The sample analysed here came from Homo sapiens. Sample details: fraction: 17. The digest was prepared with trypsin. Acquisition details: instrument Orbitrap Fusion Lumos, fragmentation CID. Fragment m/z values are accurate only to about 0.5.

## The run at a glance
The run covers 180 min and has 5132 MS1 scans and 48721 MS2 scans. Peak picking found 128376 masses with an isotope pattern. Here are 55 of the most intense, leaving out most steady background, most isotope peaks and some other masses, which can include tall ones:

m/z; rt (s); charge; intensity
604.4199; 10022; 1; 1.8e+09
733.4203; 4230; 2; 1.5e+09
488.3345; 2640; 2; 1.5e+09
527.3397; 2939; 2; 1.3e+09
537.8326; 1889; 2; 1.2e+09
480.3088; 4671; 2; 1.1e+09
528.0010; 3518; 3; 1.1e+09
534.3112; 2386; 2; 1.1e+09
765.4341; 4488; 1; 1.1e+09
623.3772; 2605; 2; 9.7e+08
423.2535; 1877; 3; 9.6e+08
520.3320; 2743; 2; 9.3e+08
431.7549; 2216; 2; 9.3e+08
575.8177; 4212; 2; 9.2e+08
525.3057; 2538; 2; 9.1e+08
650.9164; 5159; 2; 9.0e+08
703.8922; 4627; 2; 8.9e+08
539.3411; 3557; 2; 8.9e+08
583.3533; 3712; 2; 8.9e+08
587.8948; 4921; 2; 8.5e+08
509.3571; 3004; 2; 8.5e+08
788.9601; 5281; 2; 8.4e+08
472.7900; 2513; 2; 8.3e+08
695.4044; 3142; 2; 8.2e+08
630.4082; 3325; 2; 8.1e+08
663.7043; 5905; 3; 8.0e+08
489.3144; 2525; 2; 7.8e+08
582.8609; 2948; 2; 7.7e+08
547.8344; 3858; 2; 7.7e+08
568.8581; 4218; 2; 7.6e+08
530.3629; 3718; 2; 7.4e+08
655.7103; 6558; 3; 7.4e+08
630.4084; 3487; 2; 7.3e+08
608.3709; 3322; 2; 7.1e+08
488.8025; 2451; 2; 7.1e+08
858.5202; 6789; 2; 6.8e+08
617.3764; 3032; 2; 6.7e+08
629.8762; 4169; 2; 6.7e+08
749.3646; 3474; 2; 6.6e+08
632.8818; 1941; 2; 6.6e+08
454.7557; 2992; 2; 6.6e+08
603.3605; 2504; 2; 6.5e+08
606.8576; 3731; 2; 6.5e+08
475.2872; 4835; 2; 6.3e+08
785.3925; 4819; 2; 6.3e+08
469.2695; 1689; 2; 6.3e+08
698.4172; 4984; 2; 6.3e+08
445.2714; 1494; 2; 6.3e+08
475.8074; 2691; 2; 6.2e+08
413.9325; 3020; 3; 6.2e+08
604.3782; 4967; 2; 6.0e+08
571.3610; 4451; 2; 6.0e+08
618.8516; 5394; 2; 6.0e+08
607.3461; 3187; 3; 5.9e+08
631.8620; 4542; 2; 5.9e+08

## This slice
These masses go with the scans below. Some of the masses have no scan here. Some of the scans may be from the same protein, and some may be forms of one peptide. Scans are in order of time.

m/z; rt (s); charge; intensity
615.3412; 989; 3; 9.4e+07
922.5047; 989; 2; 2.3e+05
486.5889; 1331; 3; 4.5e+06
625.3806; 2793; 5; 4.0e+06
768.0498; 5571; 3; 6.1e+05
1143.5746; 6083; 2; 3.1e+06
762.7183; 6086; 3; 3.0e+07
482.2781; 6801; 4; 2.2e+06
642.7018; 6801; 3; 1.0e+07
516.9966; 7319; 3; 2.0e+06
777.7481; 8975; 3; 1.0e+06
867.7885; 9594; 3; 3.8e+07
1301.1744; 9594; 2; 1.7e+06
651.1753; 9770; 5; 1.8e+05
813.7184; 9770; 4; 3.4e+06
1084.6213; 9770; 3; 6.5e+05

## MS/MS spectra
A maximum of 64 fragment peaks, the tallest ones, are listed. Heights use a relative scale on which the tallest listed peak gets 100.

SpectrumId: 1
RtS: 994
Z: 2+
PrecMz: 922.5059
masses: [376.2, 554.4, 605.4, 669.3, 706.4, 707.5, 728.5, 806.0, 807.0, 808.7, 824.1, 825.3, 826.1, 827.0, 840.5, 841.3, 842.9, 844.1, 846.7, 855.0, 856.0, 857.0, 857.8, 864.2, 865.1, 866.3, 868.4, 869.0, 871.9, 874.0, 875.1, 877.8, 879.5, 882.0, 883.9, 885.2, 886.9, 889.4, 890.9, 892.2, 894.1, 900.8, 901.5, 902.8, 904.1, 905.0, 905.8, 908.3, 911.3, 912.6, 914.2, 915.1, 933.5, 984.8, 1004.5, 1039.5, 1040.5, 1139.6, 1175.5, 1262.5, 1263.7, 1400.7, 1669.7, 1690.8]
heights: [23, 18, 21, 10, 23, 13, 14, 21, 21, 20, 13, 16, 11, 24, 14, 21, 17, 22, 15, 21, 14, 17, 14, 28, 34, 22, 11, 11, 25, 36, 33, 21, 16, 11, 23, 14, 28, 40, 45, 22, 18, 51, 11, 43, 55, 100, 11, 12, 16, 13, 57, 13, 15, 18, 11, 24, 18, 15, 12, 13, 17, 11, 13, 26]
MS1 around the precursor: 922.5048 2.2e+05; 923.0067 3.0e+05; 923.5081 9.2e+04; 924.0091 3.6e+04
Explained peaks: b8 at 1039.5 | y1 at 376.2 | y4 at 706.4 | y3 at 605.4 | a3 at 554.4 | b8 isotope at 1040.5 | b7 at 911.3 | y6 at 933.5 | b6 at 840.5 | y10 at 1262.5 | y4 isotope at 707.5 | y9 at 1175.5 | y7 at 1004.5 | b4 at 669.3
Likeliest peptide: (+229.16)-SQHSGNAQVTQTK(+229.16), probability 99%
From: ATP-dependent RNA helicase DDX1 (DDX1, Q92499)

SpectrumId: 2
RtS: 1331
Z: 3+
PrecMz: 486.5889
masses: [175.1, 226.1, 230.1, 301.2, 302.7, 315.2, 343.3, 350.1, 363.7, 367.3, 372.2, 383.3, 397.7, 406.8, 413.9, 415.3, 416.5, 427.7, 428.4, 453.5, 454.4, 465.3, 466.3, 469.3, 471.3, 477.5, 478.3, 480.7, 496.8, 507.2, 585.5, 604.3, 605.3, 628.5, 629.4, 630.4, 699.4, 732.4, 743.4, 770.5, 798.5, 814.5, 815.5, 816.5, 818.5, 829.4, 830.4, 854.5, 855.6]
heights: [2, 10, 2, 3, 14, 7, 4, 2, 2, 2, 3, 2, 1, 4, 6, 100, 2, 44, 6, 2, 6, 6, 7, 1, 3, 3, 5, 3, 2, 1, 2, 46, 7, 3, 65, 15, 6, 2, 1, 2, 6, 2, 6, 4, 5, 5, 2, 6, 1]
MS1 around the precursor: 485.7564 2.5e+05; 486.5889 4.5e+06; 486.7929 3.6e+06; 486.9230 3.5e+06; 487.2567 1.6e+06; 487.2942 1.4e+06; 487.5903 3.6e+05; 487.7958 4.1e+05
Explained peaks: y7^2 at 415.3 | b3 at 629.4 | y5 at 604.3 | b5^2 at 427.7 | b3 isotope at 630.4 | y5^2 at 302.7 | b3^2 at 315.2 | y5 isotope at 605.3 | b2 at 466.3 | b5 at 854.5 | y7 at 829.4 | y1 at 175.1 | y7 isotope at 830.4 | y6 at 732.4 | b5 isotope at 855.6
Likeliest peptide: (+229.16)-HVYPQPGM(+15.99)QR, probability 90%; (+229.16)-HVYPQP(+15.99)GMQR, probability 5%
From: BAG family molecular chaperone regulator 3 (BAG3, O95817)

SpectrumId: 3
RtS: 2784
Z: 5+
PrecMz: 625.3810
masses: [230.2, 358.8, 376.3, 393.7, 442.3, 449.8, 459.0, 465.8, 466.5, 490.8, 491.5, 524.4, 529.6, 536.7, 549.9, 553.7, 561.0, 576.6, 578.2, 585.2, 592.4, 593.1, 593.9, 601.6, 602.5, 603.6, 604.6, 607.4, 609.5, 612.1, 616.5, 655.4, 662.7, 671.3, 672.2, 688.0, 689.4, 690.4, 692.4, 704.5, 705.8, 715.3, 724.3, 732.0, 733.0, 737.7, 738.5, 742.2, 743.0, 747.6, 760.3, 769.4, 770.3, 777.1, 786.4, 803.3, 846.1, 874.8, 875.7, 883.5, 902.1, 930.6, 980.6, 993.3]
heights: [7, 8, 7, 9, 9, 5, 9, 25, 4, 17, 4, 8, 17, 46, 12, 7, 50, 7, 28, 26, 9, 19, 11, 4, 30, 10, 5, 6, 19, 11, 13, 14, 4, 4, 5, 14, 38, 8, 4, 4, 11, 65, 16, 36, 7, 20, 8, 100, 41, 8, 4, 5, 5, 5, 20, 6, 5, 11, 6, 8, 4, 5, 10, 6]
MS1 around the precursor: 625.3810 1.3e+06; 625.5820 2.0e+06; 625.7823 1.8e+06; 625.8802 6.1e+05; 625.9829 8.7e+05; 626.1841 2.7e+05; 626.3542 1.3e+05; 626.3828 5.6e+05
Explained peaks: b11^3 at 715.3 | y4 at 689.4 | y14^3 at 732.0 | b4^2 at 465.8 | y5 at 786.4 | y7^2 at 490.8 | b6^2 at 688.0 | y7 at 980.6 | y6^2 at 442.3 | y5^2 at 393.7 | y3 at 592.4 | b12^3 at 747.6 | b2^2 at 358.8 | y4 isotope at 690.4 | y6 at 883.5 | y1 at 376.3 | b4 at 930.6
Likeliest peptide: (+229.16)-K(+229.16)EVDSK(+229.16)PVSQK(+229.16)PPPPSEK(+229.16), probability 99%
From: BAG family molecular chaperone regulator 3 (BAG3, O95817)

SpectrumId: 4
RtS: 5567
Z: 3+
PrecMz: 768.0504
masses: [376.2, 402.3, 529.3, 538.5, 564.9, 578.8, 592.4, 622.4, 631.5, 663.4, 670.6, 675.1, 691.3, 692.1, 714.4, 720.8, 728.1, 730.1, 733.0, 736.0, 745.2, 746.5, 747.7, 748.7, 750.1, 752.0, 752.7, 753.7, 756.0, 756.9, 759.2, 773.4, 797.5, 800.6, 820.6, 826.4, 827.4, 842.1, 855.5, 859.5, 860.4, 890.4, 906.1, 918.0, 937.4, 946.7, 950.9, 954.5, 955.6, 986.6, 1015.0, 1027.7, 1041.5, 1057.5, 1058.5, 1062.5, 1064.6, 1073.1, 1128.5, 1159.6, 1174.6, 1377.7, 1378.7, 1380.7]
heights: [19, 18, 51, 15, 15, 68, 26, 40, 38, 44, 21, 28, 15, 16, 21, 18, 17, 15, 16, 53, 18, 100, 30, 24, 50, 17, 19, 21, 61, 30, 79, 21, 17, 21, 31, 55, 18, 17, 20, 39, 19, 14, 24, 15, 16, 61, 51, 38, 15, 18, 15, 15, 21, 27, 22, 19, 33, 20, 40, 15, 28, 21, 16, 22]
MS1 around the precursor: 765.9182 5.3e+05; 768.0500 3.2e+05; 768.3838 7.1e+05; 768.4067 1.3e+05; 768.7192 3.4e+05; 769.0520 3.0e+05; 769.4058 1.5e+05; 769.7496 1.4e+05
Explained peaks: b9-H2O^2 at 578.8 | y7 at 826.4 | b3 at 529.3 | b15^2 at 950.9 | y6 at 663.4 | b10-H2O^2 at 622.4 | y10 at 1128.5 | y8 at 954.5 | b10^2 at 631.5 | b18^2 at 1064.6 | b13^2 at 820.6 | b9 at 1174.6 | b11^2 at 675.1 | b8-H2O at 1057.5 | b8-H2O isotope at 1058.5 | b5 at 773.4 | y9 at 1041.5 | b16^2 at 986.6 | y7 isotope at 827.4 | y4 at 402.3 | y8-NH3 at 937.4 | b12-H2O^2 at 730.1 | y8 isotope at 955.6 | b17^2 at 1015.0 | y10^2 at 564.9
Likeliest peptide: (+229.16)-LEGMLSQSVSSQYNM(+15.99)AGVR, probability 99%
From: Methylosome subunit pICln (CLNS1A, P54105)

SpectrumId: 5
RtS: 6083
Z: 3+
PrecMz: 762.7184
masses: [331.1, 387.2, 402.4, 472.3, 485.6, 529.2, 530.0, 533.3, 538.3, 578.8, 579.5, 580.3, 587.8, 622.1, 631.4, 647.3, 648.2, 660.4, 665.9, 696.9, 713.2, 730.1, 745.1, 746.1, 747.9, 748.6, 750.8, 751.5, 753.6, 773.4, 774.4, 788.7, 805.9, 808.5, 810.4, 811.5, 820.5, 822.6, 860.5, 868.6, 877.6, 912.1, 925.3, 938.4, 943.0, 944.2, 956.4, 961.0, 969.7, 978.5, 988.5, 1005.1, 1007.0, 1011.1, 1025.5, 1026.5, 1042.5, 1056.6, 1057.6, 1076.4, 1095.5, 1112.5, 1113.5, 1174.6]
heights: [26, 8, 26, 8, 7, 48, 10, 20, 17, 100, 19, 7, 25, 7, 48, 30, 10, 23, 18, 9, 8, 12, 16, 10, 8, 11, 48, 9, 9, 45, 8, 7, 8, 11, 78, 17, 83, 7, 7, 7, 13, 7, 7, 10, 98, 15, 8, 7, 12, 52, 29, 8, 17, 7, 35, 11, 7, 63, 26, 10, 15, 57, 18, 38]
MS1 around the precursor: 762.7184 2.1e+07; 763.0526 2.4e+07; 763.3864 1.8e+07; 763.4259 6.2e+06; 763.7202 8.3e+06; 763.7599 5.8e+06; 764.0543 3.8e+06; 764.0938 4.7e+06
Compared with scan 4, the neutral mass is about 16.00 Da lighter. Shared peaks include scan 4's b3, b5, b9, b10^2, b13^2 and y4. Moved by the same mass, divided by the ion's charge: that scan's b15^2 to 943.0, b16^2 to 978.5, b17^2 to 1007.0, b18^2 to 1056.6, y6 to 647.3.
Explained peaks: b9-H2O^2 at 578.8 | b15^2 at 943.0 | b13^2 at 820.5 | y7 at 810.4 | b18^2 at 1056.6 | y10 at 1112.5 | b16^2 at 978.5 | b10^2 at 631.4 | b3 at 529.2 | b5 at 773.4 | b9 at 1174.6 | y9 at 1025.5 | y6 at 647.3 | b7 at 988.5 | y3 at 331.1 | y4 at 402.4 | b9^2 at 587.8 | b4 at 660.4 | y5 at 533.3 | b11-H2O^2 at 665.9 | y10 isotope at 1113.5 | b8^2 at 538.3 | b17^2 at 1007.0 | y7 isotope at 811.5 | y10-NH3 at 1095.5 | b14^2 at 877.6 | b12-H2O^2 at 730.1 | y9 isotope at 1026.5 | y8 at 938.4 | y6 isotope at 648.2 | b2 at 472.3 | b5 isotope at 774.4 | b6 at 860.5 | b14-H2O^2 at 868.6
Likeliest peptide: (+229.16)-LEGMLSQSVSSQYNMAGVR, probability 99%
From: Methylosome subunit pICln (CLNS1A, P54105)

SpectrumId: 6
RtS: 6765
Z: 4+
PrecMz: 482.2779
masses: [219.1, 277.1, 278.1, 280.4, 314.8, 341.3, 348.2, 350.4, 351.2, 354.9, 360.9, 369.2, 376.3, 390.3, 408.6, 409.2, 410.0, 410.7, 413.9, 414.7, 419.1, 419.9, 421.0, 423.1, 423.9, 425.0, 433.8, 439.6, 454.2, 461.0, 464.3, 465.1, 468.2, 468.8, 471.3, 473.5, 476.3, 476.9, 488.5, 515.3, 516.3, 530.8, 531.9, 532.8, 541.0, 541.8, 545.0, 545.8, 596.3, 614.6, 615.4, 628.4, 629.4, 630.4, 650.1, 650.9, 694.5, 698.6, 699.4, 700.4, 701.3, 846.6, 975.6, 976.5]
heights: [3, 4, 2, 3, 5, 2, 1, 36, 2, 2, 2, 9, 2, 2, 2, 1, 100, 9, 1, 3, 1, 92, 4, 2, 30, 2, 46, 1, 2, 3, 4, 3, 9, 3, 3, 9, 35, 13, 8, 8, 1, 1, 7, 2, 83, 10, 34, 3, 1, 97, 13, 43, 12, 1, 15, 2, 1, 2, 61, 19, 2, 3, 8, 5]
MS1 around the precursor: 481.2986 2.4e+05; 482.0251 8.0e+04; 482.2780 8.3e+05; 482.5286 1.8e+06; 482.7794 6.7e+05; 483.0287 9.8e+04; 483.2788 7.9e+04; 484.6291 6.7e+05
Explained peaks: y8^3 at 410.0 | y8^2 at 614.6 | y5^2 at 419.9 | y7^2 at 541.0 | b5 at 699.4 | y9^3 at 433.8 | b4 at 628.4 | b5^2 at 350.4 | y6^2 at 476.3 | b8^2 at 545.0 | b6^2 at 423.9 | b5 isotope at 700.4 | y9^2 at 650.1 | b4 isotope at 629.4 | b3 at 515.3 | b7^2 at 488.5 | b7 at 975.6 | y7-H2O^2 at 531.9 | b7 isotope at 976.5 | b6 at 846.6 | b6-H2O^2 at 414.7 | y1 at 376.3 | b3 isotope at 516.3
Likeliest peptide: (+229.16)-DLGLAFEIPPHMK(+229.16), probability 99%
From: ATP-dependent RNA helicase DDX1 (DDX1, Q92499)

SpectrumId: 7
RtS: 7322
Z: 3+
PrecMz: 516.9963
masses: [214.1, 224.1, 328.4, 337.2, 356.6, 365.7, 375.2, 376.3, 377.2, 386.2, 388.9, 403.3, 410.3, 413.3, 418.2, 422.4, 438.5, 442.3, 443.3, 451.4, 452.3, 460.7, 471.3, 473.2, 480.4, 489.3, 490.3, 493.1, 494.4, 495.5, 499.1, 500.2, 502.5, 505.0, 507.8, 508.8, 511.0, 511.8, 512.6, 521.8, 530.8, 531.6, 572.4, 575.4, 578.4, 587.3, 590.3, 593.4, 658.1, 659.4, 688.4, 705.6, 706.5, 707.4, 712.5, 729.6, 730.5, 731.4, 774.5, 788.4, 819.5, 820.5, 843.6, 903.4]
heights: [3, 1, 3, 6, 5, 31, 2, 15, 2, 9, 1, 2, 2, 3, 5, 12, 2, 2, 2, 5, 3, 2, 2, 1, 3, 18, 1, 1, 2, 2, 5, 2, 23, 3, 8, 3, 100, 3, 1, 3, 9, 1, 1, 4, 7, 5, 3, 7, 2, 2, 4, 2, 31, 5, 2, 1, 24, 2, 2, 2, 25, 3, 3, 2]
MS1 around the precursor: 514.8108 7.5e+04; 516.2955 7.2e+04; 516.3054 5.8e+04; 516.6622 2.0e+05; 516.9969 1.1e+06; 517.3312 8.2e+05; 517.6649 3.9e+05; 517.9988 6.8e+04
Explained peaks: precursor-H2O^3 at 511.0 | y5^2 at 365.7 | b5 at 819.5 | y5 at 730.5 | y2 at 489.3 | y1 at 376.3 | b8^2 at 530.8 | b9^2 at 587.3 | b5 isotope at 820.5 | y5 isotope at 731.4 | b7^2 at 495.5 | y1 isotope at 377.2 | y2 isotope at 490.3
Likeliest peptide: (+229.16)-TELVFGLALK(+229.16), probability 95%
From: Melanoma-associated antigen B4 (MAGEB4, O15481)

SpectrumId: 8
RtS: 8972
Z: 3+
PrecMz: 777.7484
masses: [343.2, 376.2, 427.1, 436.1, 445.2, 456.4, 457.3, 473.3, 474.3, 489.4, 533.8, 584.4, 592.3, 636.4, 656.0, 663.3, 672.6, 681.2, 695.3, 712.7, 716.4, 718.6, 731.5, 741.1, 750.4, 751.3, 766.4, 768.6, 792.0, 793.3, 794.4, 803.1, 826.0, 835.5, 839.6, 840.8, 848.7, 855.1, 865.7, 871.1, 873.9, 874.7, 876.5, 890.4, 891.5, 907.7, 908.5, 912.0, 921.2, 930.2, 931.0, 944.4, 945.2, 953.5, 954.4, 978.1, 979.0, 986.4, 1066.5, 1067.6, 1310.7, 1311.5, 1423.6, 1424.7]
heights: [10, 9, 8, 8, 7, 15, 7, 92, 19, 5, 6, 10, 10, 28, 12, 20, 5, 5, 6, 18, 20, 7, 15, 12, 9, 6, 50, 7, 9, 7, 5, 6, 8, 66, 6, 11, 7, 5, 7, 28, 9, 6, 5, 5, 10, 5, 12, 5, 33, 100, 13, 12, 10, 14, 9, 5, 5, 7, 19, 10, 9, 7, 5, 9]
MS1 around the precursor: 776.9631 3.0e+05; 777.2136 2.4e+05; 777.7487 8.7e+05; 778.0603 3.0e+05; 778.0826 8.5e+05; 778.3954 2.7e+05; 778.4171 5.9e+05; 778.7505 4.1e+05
Explained peaks: b14^2 at 930.2 | y2 at 473.3 | b14-H2O^2 at 921.2 | y3 at 636.4 | y11-H2O^2 at 716.4 | b7 at 1066.5 | y2 isotope at 474.3 | b10^2 at 712.7 | b2 at 456.4 | b4 at 731.5 | b6 at 953.5 | b11^2 at 741.1 | y6 at 908.5 | b9^2 at 656.0 | b3 at 584.4 | y6-NH3 at 891.5 | b1 at 343.2 | b7 isotope at 1067.6 | y1 at 376.2 | b6 isotope at 954.4 | b9 at 1310.7 | y4 at 750.4 | b9 isotope at 1311.5 | b13-H2O^2 at 839.6 | b10 at 1423.6 | y6-H2O at 890.4
Likeliest peptide: (+229.16)-LIQFC(+47.98)AIDELGTNYPK(+229.16), probability 85%; other, probability 15%
From: SAP30-binding protein (SAP30BP, Q9UHR5)

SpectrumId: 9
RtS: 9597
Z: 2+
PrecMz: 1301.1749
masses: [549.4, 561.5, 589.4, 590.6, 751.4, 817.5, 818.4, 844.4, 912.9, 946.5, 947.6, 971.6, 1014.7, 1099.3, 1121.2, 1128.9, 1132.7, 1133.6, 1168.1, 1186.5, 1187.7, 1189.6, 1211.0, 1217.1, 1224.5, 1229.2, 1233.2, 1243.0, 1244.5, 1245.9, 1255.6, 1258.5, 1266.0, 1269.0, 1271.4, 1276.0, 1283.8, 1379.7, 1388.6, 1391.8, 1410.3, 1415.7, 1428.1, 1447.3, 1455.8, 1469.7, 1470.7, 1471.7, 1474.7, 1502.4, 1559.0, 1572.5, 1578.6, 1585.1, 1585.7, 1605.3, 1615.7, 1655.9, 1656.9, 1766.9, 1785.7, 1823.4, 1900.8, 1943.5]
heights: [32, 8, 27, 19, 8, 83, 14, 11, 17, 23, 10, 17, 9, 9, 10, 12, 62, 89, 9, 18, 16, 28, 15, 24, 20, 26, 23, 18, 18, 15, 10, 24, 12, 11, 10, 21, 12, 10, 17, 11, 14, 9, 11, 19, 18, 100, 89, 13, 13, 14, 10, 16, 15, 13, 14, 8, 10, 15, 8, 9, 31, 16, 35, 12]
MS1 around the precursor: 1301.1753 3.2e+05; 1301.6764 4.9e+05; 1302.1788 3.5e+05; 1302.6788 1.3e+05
Explained peaks: y13 at 1469.7 | y13 isotope at 1470.7 | b5 at 817.5 | b8 at 1132.7 | y4 at 549.4 | b9 at 1189.6 | b3 at 589.4 | b6 at 946.5 | y10 at 1186.5 | y10 isotope at 1187.7 | y15 at 1655.9 | b5 isotope at 818.4 | b6 isotope at 947.6 | b11 at 1415.7 | y15 isotope at 1656.9 | a3 at 561.5 | y6 at 751.4
Likeliest peptide: (+229.16)-FLVLDEADGLLSQGYSDFINR, probability 99%
From: ATP-dependent RNA helicase DDX1 (DDX1, Q92499)

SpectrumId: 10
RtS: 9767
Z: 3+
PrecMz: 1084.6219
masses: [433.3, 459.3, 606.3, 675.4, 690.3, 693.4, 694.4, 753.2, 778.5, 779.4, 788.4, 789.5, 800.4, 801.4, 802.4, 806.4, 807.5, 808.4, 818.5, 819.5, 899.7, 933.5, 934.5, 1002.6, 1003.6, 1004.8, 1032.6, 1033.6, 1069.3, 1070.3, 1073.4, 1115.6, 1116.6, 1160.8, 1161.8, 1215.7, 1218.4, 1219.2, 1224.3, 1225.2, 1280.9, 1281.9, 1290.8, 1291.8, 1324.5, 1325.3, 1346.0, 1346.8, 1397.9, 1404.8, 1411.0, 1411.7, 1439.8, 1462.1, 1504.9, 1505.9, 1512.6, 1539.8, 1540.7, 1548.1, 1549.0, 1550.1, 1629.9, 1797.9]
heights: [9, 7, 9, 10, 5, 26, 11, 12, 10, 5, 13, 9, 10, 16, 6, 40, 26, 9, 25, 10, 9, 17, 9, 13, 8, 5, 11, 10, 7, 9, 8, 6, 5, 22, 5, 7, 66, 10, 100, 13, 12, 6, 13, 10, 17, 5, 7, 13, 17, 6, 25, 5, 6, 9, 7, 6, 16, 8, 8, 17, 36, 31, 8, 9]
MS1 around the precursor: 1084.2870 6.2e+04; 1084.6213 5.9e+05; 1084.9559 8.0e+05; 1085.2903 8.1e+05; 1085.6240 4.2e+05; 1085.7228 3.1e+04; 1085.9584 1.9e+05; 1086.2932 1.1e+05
Explained peaks: b6 at 806.4 | b5 at 693.4 | b6 isotope at 807.5 | y5 at 818.5 | y6 at 933.5 | y7 at 1290.8 | b6-H2O at 788.4 | b8 at 1002.6 | y9^2 at 753.2 | b5 isotope at 694.4 | b5-H2O at 675.4 | y5-H2O at 800.4 | y5 isotope at 819.5 | y7 isotope at 1291.8 | b4 at 606.3 | y6 isotope at 934.5 | y2 at 433.3 | b8 isotope at 1003.6 | b3 at 459.3 | y14^2 at 1069.3 | y9 at 1504.9 | b20^2 at 1346.0 | y9 isotope at 1505.9 | b9 at 1115.6 | y4 at 690.3
Likeliest peptide: (+229.16)-TGAFSIPVIQIVYETLK(+229.16)DQQEGK(+229.16), probability 99%
From: ATP-dependent RNA helicase DDX1 (DDX1, Q92499)

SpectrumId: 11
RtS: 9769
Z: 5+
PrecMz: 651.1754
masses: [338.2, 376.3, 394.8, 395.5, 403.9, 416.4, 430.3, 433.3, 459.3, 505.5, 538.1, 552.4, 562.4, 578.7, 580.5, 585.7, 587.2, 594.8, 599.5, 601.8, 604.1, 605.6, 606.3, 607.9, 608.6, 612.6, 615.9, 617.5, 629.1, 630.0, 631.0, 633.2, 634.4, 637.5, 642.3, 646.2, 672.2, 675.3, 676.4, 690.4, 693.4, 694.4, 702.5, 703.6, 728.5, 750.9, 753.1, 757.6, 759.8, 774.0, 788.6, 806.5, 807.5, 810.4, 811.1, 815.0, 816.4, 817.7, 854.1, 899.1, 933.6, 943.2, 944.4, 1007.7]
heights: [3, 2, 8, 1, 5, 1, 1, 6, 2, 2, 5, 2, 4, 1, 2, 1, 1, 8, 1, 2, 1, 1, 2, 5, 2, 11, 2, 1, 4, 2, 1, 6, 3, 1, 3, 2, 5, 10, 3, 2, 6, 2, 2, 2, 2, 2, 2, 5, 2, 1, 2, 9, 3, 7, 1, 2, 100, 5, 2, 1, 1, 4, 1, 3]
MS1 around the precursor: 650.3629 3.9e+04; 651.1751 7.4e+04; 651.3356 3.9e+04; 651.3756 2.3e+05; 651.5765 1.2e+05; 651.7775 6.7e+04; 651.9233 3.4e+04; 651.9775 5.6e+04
Same neutral mass as scan 10, in a different charge state and at about the same time. Shared peaks include scan 10's b5, b6 and y2.
Explained peaks: y17^3 at 816.4 | b5-H2O at 675.3 | b6 at 806.5 | b6-H2O^2 at 394.8 | b5 at 693.4 | y2 at 433.3 | y10^2 at 817.7 | y3 at 562.4 | b5-H2O isotope at 676.4 | b6 isotope at 807.5 | y8^2 at 702.5 | b5 isotope at 694.4
Likeliest peptide: (+229.16)-TGAFSIPVIQIVYETLK(+229.16)DQQEGK(+229.16), probability 99%
From: ATP-dependent RNA helicase DDX1 (DDX1, Q92499)

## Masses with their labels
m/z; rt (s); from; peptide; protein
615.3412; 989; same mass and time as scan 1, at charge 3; (+229.16)-SQHSGNAQVTQTK(+229.16); DDX1
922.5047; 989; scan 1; (+229.16)-SQHSGNAQVTQTK(+229.16); DDX1
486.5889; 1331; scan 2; (+229.16)-HVYPQPGM(+15.99)QR (site uncertain); BAG3
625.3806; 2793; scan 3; (+229.16)-K(+229.16)EVDSK(+229.16)PVSQK(+229.16)PPPPSEK(+229.16); BAG3
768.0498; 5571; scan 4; (+229.16)-LEGMLSQSVSSQYNM(+15.99)AGVR; CLNS1A
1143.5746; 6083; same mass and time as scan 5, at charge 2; (+229.16)-LEGMLSQSVSSQYNMAGVR; CLNS1A
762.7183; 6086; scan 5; (+229.16)-LEGMLSQSVSSQYNMAGVR; CLNS1A
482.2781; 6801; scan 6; (+229.16)-DLGLAFEIPPHMK(+229.16); DDX1
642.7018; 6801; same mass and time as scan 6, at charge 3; (+229.16)-DLGLAFEIPPHMK(+229.16); DDX1
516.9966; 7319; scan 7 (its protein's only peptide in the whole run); (+229.16)-TELVFGLALK(+229.16); MAGEB4 (rests on one peptide)
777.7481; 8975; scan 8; (+229.16)-LIQFC(+47.98)AIDELGTNYPK(+229.16); SAP30BP
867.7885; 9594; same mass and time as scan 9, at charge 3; (+229.16)-FLVLDEADGLLSQGYSDFINR; DDX1
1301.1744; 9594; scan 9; (+229.16)-FLVLDEADGLLSQGYSDFINR; DDX1
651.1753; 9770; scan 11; (+229.16)-TGAFSIPVIQIVYETLK(+229.16)DQQEGK(+229.16); DDX1
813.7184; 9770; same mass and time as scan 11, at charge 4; (+229.16)-TGAFSIPVIQIVYETLK(+229.16)DQQEGK(+229.16); DDX1
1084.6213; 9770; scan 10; (+229.16)-TGAFSIPVIQIVYETLK(+229.16)DQQEGK(+229.16); DDX1

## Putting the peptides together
- Scans 1, 6, 9, 10 and 11: 4 peptides of ATP-dependent RNA helicase DDX1 (DDX1, Q92499). These scans cover residues 53-75, 211-223, 269-281 and 366-386 of its 740 residues.
- Scans 2 and 3: 2 peptides of BAG family molecular chaperone regulator 3 (BAG3, O95817). These scans cover residues 112-121 and 344-361 of its 575 residues.